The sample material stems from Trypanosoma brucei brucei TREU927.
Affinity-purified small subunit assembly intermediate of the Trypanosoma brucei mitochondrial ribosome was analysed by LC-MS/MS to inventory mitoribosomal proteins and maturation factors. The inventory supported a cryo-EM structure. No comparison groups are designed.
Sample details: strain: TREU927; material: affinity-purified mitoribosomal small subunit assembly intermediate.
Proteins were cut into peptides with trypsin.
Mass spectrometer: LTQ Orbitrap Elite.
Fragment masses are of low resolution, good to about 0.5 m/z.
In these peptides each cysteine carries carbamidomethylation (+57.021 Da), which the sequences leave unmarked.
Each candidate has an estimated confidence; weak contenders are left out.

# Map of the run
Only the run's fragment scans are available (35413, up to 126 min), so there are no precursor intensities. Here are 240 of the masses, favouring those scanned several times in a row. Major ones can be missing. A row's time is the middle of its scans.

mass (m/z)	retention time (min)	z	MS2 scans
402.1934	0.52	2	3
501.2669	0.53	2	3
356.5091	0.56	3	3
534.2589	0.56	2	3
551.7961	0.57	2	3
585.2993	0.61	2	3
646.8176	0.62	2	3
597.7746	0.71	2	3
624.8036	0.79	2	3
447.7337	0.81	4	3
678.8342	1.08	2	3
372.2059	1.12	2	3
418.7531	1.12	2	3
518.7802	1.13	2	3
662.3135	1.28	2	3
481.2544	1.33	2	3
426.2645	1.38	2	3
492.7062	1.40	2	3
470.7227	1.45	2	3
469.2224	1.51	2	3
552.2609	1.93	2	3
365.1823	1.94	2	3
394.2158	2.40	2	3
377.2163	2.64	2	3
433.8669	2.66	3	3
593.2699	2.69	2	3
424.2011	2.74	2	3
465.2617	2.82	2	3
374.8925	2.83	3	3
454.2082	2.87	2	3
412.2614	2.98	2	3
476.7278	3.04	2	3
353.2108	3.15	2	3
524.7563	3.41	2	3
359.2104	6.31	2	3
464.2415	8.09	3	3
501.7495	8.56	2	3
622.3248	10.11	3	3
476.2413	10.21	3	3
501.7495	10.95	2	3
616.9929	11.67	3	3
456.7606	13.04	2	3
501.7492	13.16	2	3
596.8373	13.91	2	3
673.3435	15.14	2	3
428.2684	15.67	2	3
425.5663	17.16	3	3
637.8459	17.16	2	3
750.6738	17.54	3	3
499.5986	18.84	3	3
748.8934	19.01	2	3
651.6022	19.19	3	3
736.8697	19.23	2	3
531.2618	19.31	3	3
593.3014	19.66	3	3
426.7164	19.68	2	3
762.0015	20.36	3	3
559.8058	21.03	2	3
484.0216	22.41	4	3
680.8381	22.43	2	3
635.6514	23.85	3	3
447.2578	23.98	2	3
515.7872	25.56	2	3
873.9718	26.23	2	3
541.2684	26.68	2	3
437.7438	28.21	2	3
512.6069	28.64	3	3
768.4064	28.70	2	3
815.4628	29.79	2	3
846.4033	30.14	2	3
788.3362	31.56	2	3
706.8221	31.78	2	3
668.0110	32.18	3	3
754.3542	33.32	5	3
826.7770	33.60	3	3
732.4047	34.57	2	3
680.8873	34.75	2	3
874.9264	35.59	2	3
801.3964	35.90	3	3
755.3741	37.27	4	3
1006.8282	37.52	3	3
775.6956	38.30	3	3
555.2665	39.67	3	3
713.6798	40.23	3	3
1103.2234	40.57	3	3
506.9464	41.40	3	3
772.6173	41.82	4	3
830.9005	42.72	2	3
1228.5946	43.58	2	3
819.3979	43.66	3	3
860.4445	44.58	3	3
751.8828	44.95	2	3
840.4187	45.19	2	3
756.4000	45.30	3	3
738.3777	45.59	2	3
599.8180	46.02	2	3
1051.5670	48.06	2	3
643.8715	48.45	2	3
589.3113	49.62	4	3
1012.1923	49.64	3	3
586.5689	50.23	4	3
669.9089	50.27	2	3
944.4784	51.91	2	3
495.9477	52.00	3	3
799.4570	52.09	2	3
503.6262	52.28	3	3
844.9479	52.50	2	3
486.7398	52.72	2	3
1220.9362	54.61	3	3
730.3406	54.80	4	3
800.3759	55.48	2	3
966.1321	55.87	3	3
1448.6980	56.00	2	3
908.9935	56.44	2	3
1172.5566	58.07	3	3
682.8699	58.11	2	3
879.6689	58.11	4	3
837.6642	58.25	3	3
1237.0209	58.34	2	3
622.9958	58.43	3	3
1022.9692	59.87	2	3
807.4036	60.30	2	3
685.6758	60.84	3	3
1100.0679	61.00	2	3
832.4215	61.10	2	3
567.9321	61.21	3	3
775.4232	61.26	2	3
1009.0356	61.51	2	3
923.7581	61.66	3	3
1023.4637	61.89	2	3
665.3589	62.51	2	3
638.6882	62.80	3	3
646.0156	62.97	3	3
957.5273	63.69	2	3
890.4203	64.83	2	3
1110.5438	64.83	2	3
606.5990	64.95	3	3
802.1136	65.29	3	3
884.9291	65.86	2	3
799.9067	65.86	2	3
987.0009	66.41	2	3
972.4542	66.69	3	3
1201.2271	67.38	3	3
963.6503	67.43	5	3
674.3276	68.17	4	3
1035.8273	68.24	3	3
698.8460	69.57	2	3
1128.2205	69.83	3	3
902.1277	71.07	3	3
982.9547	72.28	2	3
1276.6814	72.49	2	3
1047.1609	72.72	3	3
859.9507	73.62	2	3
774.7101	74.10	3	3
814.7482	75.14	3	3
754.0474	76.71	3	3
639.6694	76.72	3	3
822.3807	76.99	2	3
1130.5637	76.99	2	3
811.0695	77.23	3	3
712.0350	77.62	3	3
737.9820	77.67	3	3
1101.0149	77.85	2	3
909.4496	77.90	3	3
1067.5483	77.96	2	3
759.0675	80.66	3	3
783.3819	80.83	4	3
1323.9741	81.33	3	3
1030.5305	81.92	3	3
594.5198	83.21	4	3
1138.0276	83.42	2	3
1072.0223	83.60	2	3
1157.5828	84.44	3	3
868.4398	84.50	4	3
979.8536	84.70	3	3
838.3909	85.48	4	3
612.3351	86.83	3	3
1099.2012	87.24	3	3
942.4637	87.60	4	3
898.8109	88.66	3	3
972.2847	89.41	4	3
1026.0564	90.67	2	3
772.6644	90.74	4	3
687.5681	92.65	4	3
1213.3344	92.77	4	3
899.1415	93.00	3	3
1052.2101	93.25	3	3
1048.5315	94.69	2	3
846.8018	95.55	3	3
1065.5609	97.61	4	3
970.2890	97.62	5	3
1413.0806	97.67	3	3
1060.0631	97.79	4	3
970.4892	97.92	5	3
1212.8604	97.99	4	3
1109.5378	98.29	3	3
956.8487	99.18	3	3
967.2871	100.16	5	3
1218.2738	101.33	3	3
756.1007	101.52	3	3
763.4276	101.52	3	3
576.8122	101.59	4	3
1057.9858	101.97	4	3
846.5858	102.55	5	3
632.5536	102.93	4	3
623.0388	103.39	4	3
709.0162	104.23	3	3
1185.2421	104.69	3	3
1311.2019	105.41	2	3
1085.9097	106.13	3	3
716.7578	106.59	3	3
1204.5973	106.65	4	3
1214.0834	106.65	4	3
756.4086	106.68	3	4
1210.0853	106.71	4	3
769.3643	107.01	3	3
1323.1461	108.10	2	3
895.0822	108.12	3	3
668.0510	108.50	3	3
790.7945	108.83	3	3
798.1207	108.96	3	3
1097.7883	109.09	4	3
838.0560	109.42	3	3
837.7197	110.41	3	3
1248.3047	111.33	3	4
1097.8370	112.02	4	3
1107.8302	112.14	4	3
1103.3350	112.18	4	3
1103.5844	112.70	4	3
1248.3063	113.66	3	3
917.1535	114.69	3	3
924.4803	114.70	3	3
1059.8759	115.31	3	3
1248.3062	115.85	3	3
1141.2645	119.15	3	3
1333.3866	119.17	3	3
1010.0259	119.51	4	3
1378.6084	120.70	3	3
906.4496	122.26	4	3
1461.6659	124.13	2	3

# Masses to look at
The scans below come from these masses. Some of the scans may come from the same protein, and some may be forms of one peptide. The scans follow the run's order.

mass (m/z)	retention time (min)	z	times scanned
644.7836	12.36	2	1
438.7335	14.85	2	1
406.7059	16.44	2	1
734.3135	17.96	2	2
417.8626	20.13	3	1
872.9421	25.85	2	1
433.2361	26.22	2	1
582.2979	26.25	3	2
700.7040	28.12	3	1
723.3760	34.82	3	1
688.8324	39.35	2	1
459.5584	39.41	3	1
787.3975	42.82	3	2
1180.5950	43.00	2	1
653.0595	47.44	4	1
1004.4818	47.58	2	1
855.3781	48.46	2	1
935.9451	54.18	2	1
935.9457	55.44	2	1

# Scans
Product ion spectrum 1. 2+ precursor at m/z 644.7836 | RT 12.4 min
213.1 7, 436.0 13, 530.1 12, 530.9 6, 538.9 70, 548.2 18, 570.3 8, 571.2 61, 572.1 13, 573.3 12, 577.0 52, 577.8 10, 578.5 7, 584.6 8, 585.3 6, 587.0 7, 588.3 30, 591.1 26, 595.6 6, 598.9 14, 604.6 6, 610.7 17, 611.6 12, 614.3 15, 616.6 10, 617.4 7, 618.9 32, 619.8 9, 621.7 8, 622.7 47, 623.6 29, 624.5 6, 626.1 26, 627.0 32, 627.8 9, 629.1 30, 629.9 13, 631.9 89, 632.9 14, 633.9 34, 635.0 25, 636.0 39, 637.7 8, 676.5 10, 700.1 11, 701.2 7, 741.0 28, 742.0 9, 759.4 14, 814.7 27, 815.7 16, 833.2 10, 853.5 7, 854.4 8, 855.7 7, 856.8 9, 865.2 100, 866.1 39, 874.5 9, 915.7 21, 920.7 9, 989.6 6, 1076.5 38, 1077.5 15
Labelled peaks:
436.0 → y3 +CEK
759.4 → y5 +WH
874.5 → y6 +D
989.6 → y7 +D
1076.5 → y8 +S
538.9 → y8++
588.3 → y9++ +V
213.1 → b2 +LV
530.1 → b5 +SDD
853.5 → b7 +WH
636.0 → precursor-H2O++
1077.5 → y8 iso1
Peptide call: LVSDDWHCEK (99%)

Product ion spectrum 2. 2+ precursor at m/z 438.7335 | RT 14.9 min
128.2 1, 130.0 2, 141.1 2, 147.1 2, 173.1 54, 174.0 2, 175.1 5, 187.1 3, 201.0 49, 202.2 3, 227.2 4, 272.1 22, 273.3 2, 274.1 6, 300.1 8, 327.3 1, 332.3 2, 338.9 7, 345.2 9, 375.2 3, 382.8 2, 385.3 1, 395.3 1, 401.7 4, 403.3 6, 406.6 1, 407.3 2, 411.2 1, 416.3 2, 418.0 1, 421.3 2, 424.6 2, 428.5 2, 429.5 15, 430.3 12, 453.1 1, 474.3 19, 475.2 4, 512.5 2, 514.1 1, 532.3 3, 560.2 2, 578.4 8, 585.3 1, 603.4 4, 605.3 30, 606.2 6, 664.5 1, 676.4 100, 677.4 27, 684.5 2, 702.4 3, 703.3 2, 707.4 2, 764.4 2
Labelled peaks:
175.1 → y1 +R
274.1 → y2 +V
345.2 → y3 +A
474.3 → y4 +E
605.3 → y5 +M
676.4 → y6 +A
338.9 → y6++
201.0 → b2 +SL
272.1 → b3 +A
403.3 → b4 +M
532.3 → b5 +E
603.4 → b6 +A
702.4 → b7 +V
173.1 → a2
375.2 → a4
429.5 → precursor-H2O++
475.2 → y4 iso1
606.2 → y5 iso1
677.4 → y6 iso1
703.3 → b7 iso1
Peptide call: SLAMEAVR (99%)

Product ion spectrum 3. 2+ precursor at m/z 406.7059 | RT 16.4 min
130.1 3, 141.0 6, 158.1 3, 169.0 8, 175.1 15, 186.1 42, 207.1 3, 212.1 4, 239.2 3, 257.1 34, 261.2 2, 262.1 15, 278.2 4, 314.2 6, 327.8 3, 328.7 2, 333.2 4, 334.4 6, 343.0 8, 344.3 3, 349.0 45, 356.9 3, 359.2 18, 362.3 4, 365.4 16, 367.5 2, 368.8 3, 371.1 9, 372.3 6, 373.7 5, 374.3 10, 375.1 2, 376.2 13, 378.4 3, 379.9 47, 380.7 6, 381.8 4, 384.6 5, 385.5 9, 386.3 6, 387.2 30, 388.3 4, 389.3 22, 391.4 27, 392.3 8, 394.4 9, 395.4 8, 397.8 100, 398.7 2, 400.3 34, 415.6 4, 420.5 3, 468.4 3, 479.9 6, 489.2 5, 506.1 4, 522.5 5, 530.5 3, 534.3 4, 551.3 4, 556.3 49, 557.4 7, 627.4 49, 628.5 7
Labelled peaks:
175.1 → y1 +R
262.1 → y2 +S
556.3 → y4 +FF
627.4 → y5 +A
371.1 → y6++ +N
186.1 → b2 +AN
257.1 → b3 +A
551.3 → b5 +FF
169.0 → b2-NH3
239.2 → b3-H2O
387.2 → b4-NH3
534.3 → b5-NH3
376.2 → a4
397.8 → precursor-H2O++
388.3 → b4-NH3 iso1
557.4 → y4 iso1
628.5 → y5 iso1
Peptide call: ANAFFSR (99%)

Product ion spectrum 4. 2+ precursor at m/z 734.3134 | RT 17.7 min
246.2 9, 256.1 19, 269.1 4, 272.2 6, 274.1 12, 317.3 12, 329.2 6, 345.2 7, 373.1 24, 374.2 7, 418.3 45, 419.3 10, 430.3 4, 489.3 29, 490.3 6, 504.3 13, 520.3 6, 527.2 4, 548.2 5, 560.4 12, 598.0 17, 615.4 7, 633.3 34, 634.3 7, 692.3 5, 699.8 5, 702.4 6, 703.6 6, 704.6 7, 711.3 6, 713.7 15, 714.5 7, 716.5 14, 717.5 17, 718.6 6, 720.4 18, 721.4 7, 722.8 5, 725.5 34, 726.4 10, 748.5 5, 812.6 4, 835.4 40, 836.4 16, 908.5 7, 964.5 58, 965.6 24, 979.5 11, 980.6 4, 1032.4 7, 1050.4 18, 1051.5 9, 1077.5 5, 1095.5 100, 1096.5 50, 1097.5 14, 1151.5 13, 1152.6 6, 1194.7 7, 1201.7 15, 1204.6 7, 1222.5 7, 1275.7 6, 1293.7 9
Labelled peaks:
246.2 → y2 +AR
317.3 → y3 +A
418.3 → y4 +T
489.3 → y5 +A
560.4 → y6 +A
720.4 → y7 +C
835.4 → y8 +D
964.5 → y9 +E
1095.5 → y10 +M
548.2 → y10++
1194.7 → y11 +V
598.0 → y11++
274.1 → b3 +DSA
373.1 → b4 +V
504.3 → b5 +M
633.3 → b6 +E
908.5 → b8 +DC
979.5 → b9 +A
1050.4 → b10 +A
1151.5 → b11 +T
1222.5 → b12 +A
1293.7 → b13 +A
702.4 → y7-H2O
1077.5 → y10-H2O
256.1 → b3-H2O
615.4 → b6-H2O
1032.4 → b10-H2O
1204.6 → b12-H2O
1275.7 → b13-H2O
345.2 → a4
725.5 → precursor-H2O++
374.2 → b4 iso1
419.3 → y4 iso1
490.3 → y5 iso1
634.3 → b6 iso1
721.4 → y7 iso1
836.4 → y8 iso1
965.6 → y9 iso1
980.6 → b9 iso1
1051.5 → b10 iso1
1096.5 → y10 iso1
1152.6 → b11 iso1
Peptide call: DSAVMEDCAATAAR (99%)

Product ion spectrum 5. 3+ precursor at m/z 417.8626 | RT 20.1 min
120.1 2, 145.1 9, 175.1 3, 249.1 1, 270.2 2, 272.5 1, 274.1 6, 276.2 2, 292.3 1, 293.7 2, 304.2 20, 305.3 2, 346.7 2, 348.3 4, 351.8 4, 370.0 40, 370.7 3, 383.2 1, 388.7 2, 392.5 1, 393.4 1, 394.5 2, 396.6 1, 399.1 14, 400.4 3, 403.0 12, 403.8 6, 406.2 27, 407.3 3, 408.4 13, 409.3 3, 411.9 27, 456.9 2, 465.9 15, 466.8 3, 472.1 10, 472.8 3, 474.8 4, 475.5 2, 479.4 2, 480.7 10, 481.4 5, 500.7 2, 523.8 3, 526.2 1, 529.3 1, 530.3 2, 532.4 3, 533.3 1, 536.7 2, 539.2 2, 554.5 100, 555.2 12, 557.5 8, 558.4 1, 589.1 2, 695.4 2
Labelled peaks:
175.1 → y1 +R
304.2 → y2 +E
532.4 → y4 +LD
348.3 → y5++ +Y
480.7 → y7++ +QH
554.5 → y8++ +F
370.0 → y8+++
399.1 → y9+++ +S
145.1 → b2 +GS
474.8 → b8++
274.1 → b3-H2O
403.0 → b4-NH3
465.9 → b8-H2O++
408.4 → b7-H2O++ or y6-NH3++
472.1 → y7-H2O++ or y7-NH3++
411.9 → precursor-H2O+++
120.1 → Imm-F
533.3 → y4 iso1
Peptide call: GSFQHYLDER (99%)

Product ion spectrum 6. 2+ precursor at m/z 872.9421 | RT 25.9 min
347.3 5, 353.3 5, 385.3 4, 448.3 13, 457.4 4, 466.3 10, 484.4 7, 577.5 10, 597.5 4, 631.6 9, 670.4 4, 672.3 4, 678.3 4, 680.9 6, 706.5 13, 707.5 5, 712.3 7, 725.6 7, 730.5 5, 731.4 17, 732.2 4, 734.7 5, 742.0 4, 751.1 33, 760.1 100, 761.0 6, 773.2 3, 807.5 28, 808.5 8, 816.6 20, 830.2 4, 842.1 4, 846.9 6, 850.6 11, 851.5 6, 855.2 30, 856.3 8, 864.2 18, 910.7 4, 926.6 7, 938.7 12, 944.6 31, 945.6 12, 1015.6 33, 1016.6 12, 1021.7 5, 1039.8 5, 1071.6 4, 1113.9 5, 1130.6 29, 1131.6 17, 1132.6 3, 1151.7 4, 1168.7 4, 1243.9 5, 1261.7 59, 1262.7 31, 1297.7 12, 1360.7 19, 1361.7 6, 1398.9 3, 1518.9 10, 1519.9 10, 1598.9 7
Labelled peaks:
347.3 → y3 +SIK
448.3 → y4 +T
577.5 → y5 +E
706.5 → y6 +E
807.5 → y7 +T
944.6 → y8 +H
1015.6 → y9 +A
1130.6 → y10 +D
1261.7 → y11 +M
631.6 → y11++
1360.7 → y12 +V
680.9 → y12++
731.4 → y13++ +T
1518.9 → y14 +G
760.1 → y14++
816.6 → y15++ +I
385.3 → b4
484.4 → b5 +V
730.5 → b7 +MD
938.7 → b9 +AH
1168.7 → b11 +TE
1297.7 → b12 +E
1398.9 → b13 +T
1598.9 → b15 +SI
926.6 → y8-H2O
751.1 → y14-H2O++
466.3 → b5-H2O
597.5 → b6-H2O
712.3 → b7-H2O
1021.7 → b10-H2O
864.2 → precursor-H2O++
707.5 → y6 iso1
808.5 → y7 iso1
945.6 → y8 iso1
1016.6 → y9 iso1
1131.6 → y10 iso1
1262.7 → y11 iso1
1361.7 → y12 iso1
1519.9 → y14 iso1
Peptide call: LIGTVMDAHTEETSIK (99%)

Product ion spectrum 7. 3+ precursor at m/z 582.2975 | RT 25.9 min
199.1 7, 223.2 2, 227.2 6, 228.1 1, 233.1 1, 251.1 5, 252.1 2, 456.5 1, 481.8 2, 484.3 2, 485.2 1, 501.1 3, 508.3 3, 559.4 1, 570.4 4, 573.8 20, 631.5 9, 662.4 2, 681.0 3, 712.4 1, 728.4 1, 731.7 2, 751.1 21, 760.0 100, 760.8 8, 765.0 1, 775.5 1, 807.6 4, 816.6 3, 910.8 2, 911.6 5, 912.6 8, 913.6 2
The same neutral mass as scan 6, at another charge and at about the same time. The peaks in common include scan 6's b5, y11++, y12++, y13++, y14++ and y15++.
Labelled peaks:
508.3 → y9++
631.5 → y11++ +MD
681.0 → y12++ +V
731.7 → y13++ +T
760.0 → y14++ +G
816.6 → y15++ +I
227.2 → b2 +LI
484.3 → b5 +GTV
751.1 → y14-H2O++
199.1 → a2
Peptide call: LIGTVMDAHTEETSIK (90%)

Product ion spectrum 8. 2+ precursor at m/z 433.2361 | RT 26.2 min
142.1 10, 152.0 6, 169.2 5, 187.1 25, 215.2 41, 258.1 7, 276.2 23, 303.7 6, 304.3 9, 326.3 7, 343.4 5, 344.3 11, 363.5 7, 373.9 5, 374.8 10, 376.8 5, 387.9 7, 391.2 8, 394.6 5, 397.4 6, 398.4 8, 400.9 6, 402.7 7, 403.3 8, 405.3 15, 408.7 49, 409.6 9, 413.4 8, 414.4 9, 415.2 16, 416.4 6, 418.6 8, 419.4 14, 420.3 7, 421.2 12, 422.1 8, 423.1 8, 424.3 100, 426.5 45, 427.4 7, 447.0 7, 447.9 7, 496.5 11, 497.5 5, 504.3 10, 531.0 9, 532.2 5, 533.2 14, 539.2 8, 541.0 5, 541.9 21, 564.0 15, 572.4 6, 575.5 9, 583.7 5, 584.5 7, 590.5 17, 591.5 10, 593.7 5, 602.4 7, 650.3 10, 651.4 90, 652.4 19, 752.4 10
Labelled peaks:
276.2 → y2 +EK
391.2 → y3 +D
504.3 → y4 +L
651.4 → y5 +F
752.4 → y6 +T
215.2 → b2 +LT
590.5 → b5 +FLD
258.1 → y2-H2O
344.3 → b3-H2O
572.4 → b5-H2O
187.1 → a2
424.3 → precursor-H2O++
652.4 → y5 iso1
Peptide call: LTFLDEK (85%)

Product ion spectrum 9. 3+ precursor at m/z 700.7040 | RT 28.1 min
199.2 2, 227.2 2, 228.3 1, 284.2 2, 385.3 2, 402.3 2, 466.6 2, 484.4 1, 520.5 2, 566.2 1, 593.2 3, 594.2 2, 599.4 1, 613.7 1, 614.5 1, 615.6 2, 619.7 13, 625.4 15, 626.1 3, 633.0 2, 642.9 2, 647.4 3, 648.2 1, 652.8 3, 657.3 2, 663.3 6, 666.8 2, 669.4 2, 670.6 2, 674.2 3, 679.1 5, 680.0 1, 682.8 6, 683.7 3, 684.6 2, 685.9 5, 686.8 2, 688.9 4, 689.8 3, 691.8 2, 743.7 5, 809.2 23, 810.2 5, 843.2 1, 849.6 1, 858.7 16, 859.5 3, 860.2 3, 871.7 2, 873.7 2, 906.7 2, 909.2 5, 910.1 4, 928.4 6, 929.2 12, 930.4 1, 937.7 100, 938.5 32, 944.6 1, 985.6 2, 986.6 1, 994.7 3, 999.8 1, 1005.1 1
Relative to scan 7, this peptide measures about 355.22 Da heavier. Recurring here: that scan's b2. Moved by the same mass, divided by the ion's charge: that scan's y9++ to 685.9 (y13++ here), y11++ to 809.2 (y15++ here), y12++ to 858.7 (y16++ here), y13++ to 909.2 (y17++ here), y14++ to 937.7 (y18++ here).
Labelled peaks:
685.9 → y13++
809.2 → y15++ +MD
858.7 → y16++ +V
909.2 → y17++ +T
937.7 → y18++ +G
625.4 → y18+++
227.2 → b2 +LI
284.2 → b3 +G
520.5 → b10++
619.7 → y18-H2O+++ or y18-NH3+++
Peptide call: LIGTVMDAHTEETSIKGGLK (99%)

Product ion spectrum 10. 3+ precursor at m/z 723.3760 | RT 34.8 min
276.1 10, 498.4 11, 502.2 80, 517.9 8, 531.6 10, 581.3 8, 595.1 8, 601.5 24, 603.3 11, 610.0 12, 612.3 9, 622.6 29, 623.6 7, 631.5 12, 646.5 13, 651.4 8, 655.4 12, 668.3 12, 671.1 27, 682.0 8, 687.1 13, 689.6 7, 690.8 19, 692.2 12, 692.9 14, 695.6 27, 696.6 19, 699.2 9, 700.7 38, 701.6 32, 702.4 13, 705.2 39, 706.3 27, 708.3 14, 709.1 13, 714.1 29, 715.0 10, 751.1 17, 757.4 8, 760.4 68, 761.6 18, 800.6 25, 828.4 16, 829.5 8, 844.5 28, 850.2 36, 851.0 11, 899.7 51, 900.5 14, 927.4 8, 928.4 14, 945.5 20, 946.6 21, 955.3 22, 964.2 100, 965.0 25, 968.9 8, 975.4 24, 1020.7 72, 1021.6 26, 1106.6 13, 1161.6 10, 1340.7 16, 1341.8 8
Labelled peaks:
760.4 → y6
946.6 → y8 +SV
1106.6 → y9 +C
622.6 → y10++ +H
1340.7 → y11 +P
671.1 → y11++
751.1 → y12++ +C
800.6 → y13++ +V
850.2 → y14++ +V
899.7 → y15++ +V
964.2 → y16++ +E
1020.7 → y17++ +L
668.3 → b6
828.4 → b7 +C
612.3 → b10++ +PHC
655.4 → b11++ +S
705.2 → b12++ +V
928.4 → y8-H2O
651.4 → b6-NH3
646.5 → b11-H2O++ or y5-NH3
761.6 → y6 iso1
829.5 → b7 iso1
1341.8 → y11 iso1
Peptide call: KLEVVVCPHCSVPNNFLR (99%)

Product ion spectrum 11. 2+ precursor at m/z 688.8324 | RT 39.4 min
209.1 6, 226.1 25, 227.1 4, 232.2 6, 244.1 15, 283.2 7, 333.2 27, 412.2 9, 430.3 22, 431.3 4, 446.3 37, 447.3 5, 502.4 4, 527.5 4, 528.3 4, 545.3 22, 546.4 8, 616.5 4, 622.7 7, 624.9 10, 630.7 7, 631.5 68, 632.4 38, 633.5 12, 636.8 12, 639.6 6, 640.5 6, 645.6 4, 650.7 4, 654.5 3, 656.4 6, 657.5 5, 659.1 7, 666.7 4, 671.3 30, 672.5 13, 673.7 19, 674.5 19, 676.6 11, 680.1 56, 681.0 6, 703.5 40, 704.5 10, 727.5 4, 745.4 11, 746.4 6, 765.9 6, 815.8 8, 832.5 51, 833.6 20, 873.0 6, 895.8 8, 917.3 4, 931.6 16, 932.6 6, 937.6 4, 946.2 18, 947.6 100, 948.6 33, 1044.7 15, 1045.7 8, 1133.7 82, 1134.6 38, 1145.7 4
Labelled peaks:
232.2 → y2 +GR
333.2 → y3 +T
446.3 → y4 +I
632.4 → y5 +W
703.5 → y6 +A
832.5 → y7 +E
947.6 → y8 +D
1133.7 → y9 +W
631.5 → y10++ +K
244.1 → b2 +DK
430.3 → b3 +W
545.3 → b4 +D
674.5 → b5 +E
745.4 → b6 +A
931.6 → b7 +W
1044.7 → b8 +I
1145.7 → b9 +T
226.1 → b2-H2O
412.2 → b3-H2O
528.3 → b4-NH3
656.4 → b5-H2O
727.5 → b6-H2O
680.1 → precursor-H2O++
431.3 → b3 iso1
447.3 → y4 iso1
546.4 → b4 iso1
633.5 → y5 iso1
704.5 → y6 iso1
746.4 → b6 iso1
833.6 → y7 iso1
932.6 → b7 iso1
948.6 → y8 iso1
1045.7 → b8 iso1
1134.6 → y9 iso1
Peptide call: DKWDEAWITGR (99%)

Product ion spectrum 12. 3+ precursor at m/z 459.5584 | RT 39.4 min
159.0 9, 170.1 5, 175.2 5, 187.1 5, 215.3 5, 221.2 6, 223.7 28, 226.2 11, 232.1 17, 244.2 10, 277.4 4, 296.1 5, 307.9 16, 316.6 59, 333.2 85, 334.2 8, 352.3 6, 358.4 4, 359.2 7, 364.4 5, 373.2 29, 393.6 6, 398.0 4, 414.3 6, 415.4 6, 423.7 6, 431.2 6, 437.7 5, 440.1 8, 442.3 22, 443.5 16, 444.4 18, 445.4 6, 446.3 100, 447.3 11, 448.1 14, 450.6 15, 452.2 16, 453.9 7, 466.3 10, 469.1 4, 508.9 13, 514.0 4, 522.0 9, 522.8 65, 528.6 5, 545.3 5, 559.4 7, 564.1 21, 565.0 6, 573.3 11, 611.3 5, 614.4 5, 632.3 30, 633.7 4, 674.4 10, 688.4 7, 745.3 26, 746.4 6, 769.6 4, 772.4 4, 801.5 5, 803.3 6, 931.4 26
The same neutral mass as scan 11, at another charge and at about the same time. Recurring here: scan 11's b4, b5, b6, b7, y2, y3, y4 and y5.
Labelled peaks:
175.2 → y1 +R
232.1 → y2 +G
333.2 → y3 +T
446.3 → y4 +I
223.7 → y4++
632.3 → y5 +W
316.6 → y5++
352.3 → y6++ +A
244.2 → b2 +DK
545.3 → b4 +WD
674.4 → b5 +E
745.3 → b6 +A
373.2 → b6++
931.4 → b7 +W
466.3 → b7++
522.8 → b8++ +I
573.3 → b9++ +T
226.2 → b2-H2O
159.0 → Imm-W
447.3 → y4 iso1
746.4 → b6 iso1
Peptide call: DKWDEAWITGR (99%)

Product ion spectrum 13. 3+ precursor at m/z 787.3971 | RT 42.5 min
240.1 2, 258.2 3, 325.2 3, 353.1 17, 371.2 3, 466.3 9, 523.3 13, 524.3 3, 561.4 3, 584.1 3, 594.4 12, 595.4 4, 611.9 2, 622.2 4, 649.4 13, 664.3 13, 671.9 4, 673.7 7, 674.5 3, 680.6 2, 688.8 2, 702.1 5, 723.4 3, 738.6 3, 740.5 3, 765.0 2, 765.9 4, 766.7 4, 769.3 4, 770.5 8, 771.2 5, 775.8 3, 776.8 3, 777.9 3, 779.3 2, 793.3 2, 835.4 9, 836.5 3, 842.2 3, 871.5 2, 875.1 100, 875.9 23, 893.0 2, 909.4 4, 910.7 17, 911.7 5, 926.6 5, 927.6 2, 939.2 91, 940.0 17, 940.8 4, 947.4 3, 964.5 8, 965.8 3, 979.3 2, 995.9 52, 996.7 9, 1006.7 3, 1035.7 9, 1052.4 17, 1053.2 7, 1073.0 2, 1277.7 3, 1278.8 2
Labelled peaks:
875.1 → y14++
910.7 → y15++ +A
939.2 → y16++ +G
664.3 → y17+++ +L
1052.4 → y18++ +I
258.2 → b2 +EQ
909.4 → b9
240.1 → b2-H2O
466.3 → b4-H2O
523.3 → b5-H2O
594.4 → b6-H2O
353.1 → b3-H2O or y3-H2O
995.9 → y17++ or b17++
Peptide call: EQILGAPVTCNFEYNPRPVR (90%)

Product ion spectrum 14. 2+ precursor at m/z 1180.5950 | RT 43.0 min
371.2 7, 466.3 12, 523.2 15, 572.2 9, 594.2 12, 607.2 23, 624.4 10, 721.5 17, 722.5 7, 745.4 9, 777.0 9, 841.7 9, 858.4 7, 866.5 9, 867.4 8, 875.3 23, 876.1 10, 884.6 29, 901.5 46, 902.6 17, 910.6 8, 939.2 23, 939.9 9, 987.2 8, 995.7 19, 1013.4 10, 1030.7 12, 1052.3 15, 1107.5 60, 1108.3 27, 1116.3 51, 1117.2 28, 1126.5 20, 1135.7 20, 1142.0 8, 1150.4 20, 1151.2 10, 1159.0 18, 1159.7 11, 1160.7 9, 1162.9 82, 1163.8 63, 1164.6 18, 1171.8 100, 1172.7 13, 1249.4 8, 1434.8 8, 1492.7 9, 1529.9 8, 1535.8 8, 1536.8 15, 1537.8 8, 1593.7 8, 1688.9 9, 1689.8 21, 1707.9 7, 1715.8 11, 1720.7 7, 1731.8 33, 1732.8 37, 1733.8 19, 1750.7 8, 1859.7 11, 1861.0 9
The same neutral mass as scan 13, in a different charge state and at about the same time. Recurring here: that scan's y14++, y15++, y16++ and y18++.
Labelled peaks:
624.4 → y5
901.5 → y7 +YN
1030.7 → y8 +E
777.0 → y12++
875.3 → y14++ +PV
910.6 → y15++ +A
939.2 → y16++ +G
1052.3 → y18++ +IL
1116.3 → y19++ +Q
721.5 → y6-NH3
884.6 → y7-NH3
1159.7 → y9-H2O
1434.8 → y11-NH3
1535.8 → y12-NH3
1731.8 → y14-NH3
466.3 → b4-H2O
523.2 → b5-H2O
594.2 → b6-H2O
995.7 → y17++ or b17++
1171.8 → precursor-H2O++
722.5 → y6-NH3 iso1
902.6 → y7 iso1
1160.7 → y9-H2O iso1
1732.8 → y14-NH3 iso1
Peptide call: EQILGAPVTCNFEYNPRPVR (99%)

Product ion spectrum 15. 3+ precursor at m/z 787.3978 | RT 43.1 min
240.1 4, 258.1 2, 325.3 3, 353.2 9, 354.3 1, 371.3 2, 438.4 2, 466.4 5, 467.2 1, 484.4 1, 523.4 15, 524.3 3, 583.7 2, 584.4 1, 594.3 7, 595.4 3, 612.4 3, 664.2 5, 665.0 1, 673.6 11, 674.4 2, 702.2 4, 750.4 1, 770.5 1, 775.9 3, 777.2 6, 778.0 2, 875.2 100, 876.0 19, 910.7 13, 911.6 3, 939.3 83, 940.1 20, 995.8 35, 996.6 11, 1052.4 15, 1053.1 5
The same precursor as scan 13. The peaks in common include that scan's b2, y14++, y15++, y16++, y17+++ and y18++.
Labelled peaks:
777.2 → y12++
875.2 → y14++ +PV
910.7 → y15++ +A
939.3 → y16++ +G
664.2 → y17+++ +L
1052.4 → y18++ +I
258.1 → b2 +EQ
484.4 → b4 +IL
612.4 → b6 +GA
240.1 → b2-H2O
466.4 → b4-H2O
523.4 → b5-H2O
594.3 → b6-H2O
353.2 → b3-H2O or y3-H2O
995.8 → y17++ or b17++
467.2 → b4-H2O iso1
595.4 → b6-H2O iso1
Peptide call: EQILGAPVTCNFEYNPRPVR (90%)

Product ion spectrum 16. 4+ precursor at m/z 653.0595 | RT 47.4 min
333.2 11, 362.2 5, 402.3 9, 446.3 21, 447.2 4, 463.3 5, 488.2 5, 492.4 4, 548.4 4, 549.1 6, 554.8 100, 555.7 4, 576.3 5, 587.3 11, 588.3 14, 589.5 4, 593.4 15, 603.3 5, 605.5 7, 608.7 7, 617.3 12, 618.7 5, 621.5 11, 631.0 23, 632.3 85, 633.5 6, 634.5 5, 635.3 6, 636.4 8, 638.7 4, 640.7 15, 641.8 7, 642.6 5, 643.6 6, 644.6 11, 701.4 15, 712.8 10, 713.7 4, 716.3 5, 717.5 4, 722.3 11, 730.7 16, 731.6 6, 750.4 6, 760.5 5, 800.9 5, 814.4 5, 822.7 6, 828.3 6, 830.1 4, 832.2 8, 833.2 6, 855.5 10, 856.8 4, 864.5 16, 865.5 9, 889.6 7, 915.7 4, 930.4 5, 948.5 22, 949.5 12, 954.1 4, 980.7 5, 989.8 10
Against scan 12, the neutral mass is about 1232.56 Da heavier. The peaks in common include that scan's y3, y4 and y5. Moved by the same mass, divided by the ion's charge: scan 12's b6++ to 989.8 (b16++ here).
Labelled peaks:
333.2 → y3 +TGR
446.3 → y4 +I
632.3 → y5 +W
948.5 → b8
617.3 → b10++ +ER
954.1 → b15++
636.4 → b15+++
989.8 → b16++ +A
814.4 → y7-H2O
402.3 → b4-H2O
554.8 → y13+++ or b13+++
593.4 → b14+++ or y14+++
832.2 → b13++ or y7
447.2 → y4 iso1
633.5 → y5 iso1
949.5 → b8 iso1
Peptide call: GSFQHYLDERDKWDEAWITGR (99%)

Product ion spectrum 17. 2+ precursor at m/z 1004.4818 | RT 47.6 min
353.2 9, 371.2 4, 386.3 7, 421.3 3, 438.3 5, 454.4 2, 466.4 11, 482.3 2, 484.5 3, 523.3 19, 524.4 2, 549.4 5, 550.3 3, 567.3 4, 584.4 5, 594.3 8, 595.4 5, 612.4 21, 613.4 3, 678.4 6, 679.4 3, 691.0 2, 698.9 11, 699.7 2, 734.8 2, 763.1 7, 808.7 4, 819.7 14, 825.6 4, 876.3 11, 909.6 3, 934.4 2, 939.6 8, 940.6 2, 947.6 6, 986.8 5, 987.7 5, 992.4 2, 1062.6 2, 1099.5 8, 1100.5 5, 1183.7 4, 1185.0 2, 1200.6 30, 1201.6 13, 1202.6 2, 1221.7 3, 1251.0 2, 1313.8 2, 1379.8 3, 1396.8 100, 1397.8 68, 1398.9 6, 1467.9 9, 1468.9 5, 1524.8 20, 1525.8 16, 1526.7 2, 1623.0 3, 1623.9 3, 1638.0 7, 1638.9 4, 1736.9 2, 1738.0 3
Against scan 13, this peptide measures about 352.22 Da lighter. Recurring here: scan 13's b9. Moved by the same mass, divided by the ion's charge: that scan's y14++ to 698.9 (y11++ here), y16++ to 763.1 (y13++ here), y18++ to 876.3 (y15++ here).
Labelled peaks:
386.3 → y3 +NPR
549.4 → y4 +Y
678.4 → y5 +E
825.6 → y6 +F
939.6 → y7 +N
1099.5 → y8 +C
1200.6 → y9 +T
1396.8 → y11 +PV
698.9 → y11++
1467.9 → y12 +A
1524.8 → y13 +G
763.1 → y13++
1638.0 → y14 +L
819.7 → y14++
876.3 → y15++ +I
371.2 → b3 +EQI
484.5 → b4 +L
612.4 → b6 +GA
808.7 → b8 +PV
909.6 → b9 +T
1183.7 → b11 +CN
1623.0 → b14 +FEY
1736.9 → b15 +N
1379.8 → y11-NH3
353.2 → b3-H2O
466.4 → b4-H2O
523.3 → b5-H2O
594.3 → b6-H2O
1313.8 → b12-NH3
584.4 → a6
613.4 → b6 iso1
679.4 → y5 iso1
940.6 → y7 iso1
1100.5 → y8 iso1
1201.6 → y9 iso1
1397.8 → y11 iso1
1468.9 → y12 iso1
1525.8 → y13 iso1
1623.9 → b14 iso1
1638.9 → y14 iso1
Peptide call: EQILGAPVTCNFEYNPR (99%)

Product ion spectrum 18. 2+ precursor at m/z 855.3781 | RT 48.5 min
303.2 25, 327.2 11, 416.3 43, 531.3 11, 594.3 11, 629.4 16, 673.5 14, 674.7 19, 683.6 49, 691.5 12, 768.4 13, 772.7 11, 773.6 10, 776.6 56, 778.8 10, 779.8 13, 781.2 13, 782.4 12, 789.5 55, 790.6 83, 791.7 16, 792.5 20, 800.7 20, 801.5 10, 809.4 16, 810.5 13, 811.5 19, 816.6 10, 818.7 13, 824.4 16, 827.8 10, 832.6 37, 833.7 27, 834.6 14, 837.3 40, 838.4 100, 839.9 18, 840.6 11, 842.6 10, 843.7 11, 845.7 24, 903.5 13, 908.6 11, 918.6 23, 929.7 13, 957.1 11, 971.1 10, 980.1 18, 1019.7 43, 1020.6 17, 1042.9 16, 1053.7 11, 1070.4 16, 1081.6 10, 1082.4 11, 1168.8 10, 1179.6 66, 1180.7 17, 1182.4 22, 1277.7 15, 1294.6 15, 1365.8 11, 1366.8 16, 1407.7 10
Labelled peaks:
303.2 → y2 +QR
416.3 → y3 +L
629.4 → y5 +NV
789.5 → y6 +C
918.6 → y7 +E
1019.7 → y8 +T
1179.6 → y9 +C
1365.8 → y10 +W
683.6 → y10++
776.6 → y11++ +W
531.3 → b4
691.5 → b5 +C
792.5 → b6 +T
1081.6 → b8 +EC
1294.6 → b10 +NV
1407.7 → b11 +L
327.2 → b3-H2O
1020.6 → y8 iso1
1180.7 → y9 iso1
Peptide call: GTWWCTECNVLQR (99%)

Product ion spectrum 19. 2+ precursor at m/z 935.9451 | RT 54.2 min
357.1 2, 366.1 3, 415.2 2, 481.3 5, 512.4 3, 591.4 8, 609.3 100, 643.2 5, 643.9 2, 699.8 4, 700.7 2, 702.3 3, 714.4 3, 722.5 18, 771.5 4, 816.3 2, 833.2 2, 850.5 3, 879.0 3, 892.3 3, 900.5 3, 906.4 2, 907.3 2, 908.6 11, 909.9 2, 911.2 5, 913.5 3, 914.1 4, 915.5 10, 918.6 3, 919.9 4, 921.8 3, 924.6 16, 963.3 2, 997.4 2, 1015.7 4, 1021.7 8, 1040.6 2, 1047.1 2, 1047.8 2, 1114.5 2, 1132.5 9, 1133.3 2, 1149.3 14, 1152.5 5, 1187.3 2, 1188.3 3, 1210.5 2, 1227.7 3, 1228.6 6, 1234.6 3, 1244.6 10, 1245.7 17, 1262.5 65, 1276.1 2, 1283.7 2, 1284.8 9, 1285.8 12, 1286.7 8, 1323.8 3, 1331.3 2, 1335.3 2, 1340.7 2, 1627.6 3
Labelled peaks:
415.2 → y4
512.4 → y5 +P
609.3 → y6 +P
722.5 → y7 +I
908.6 → y8 +W
1021.7 → y9 +L
1152.5 → y10 +M
879.0 → y15++
850.5 → b7
963.3 → b8 +L
1149.3 → b9 +W
1262.5 → b10 +I
1627.6 → b14
591.4 → y6-H2O
702.3 → b6-NH3
833.2 → b7-NH3
1132.5 → b9-NH3
1244.6 → b10-H2O
1245.7 → b10-NH3
1234.6 → a10
1133.3 → b9-NH3 iso1
Peptide call: NEETNMMLWIPPGNPK (99%)

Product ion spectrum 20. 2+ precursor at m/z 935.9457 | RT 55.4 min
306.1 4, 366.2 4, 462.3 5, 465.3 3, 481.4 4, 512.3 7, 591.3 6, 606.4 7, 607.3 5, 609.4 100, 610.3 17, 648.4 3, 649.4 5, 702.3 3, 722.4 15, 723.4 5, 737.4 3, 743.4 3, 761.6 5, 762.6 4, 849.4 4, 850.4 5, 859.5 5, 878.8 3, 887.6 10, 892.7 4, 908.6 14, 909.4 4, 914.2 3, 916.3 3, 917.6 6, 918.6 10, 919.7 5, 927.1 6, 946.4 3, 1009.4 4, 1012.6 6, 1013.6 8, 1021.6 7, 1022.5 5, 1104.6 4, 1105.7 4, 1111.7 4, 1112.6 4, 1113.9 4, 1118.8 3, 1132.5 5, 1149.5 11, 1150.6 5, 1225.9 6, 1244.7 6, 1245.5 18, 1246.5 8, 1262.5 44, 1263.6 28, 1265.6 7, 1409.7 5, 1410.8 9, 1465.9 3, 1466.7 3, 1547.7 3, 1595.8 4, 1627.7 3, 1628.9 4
The same precursor as scan 19. Recurring here: that scan's b7, b9, b10, y5, y6, y7, y8 and y9.
Labelled peaks:
512.3 → y5
609.4 → y6 +P
722.4 → y7 +I
908.6 → y8 +W
1021.6 → y9 +L
850.4 → b7
1149.5 → b9 +LW
1262.5 → b10 +I
591.3 → y6-H2O
1265.6 → y11-H2O
702.3 → b6-NH3
946.4 → b8-NH3
1132.5 → b9-NH3
1244.7 → b10-H2O
1245.5 → b10-NH3
927.1 → precursor-H2O++
610.3 → y6 iso1
723.4 → y7 iso1
909.4 → y8 iso1
1022.5 → y9 iso1
1150.6 → b9 iso1
1246.5 → b10-NH3 iso1
1263.6 → b10 iso1
Peptide call: NEETNMMLWIPPGNPK (90%)

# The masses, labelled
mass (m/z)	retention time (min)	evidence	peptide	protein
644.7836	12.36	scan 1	LVSDDWHCEK	RanBP2-type domain-containing protein (Q38B22)
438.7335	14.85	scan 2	SLAMEAVR	Uncharacterized protein (Q4GZ98)
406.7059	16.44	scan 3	ANAFFSR	Uncharacterized protein (Q4GZ98)
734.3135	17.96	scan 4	DSAVMEDCAATAAR	RanBP2-type domain-containing protein (Q38B22)
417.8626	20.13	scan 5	GSFQHYLDER	Uncharacterized protein (Q4GZ98)
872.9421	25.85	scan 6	LIGTVMDAHTEETSIK	Uncharacterized protein (Q4GZ98)
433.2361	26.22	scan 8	LTFLDEK	RanBP2-type domain-containing protein (Q38B22)
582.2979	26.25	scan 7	LIGTVMDAHTEETSIK	Uncharacterized protein (Q4GZ98)
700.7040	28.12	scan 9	LIGTVMDAHTEETSIKGGLK	Uncharacterized protein (Q4GZ98)
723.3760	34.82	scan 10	KLEVVVCPHCSVPNNFLR	RanBP2-type domain-containing protein (Q38B22)
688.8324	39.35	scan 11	DKWDEAWITGR	Uncharacterized protein (Q4GZ98)
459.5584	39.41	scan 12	DKWDEAWITGR	Uncharacterized protein (Q4GZ98)
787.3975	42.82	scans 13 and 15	EQILGAPVTCNFEYNPRPVR	Uncharacterized protein (Q4GZ98)
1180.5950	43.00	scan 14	EQILGAPVTCNFEYNPRPVR	Uncharacterized protein (Q4GZ98)
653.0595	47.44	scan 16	GSFQHYLDERDKWDEAWITGR	Uncharacterized protein (Q4GZ98)
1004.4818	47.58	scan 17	EQILGAPVTCNFEYNPR	Uncharacterized protein (Q4GZ98)
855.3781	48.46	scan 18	GTWWCTECNVLQR	RanBP2-type domain-containing protein (Q38B22)
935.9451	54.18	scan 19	NEETNMMLWIPPGNPK	Uncharacterized protein (Q4GZ98)
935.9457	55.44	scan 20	NEETNMMLWIPPGNPK	Uncharacterized protein (Q4GZ98)

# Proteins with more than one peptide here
- Scans 1, 4, 8, 10 and 18: 5 peptides of RanBP2-type domain-containing protein (Tb10.70.1120, Q38B22). These scans cover residues 413-426, 433-445, 651-668, 678-687 and 795-801 of its 1003 residues.
- Scans 2, 3, 5, 6, 7, 9, 11, 12, 13, 14, 15, 16, 17, 19 and 20: 10 peptides of Uncharacterized protein (TB927.1.1210, Q4GZ98). These scans cover residues 17-23, 32-39, 51-90, 95-110 and 120-140 of its 144 residues.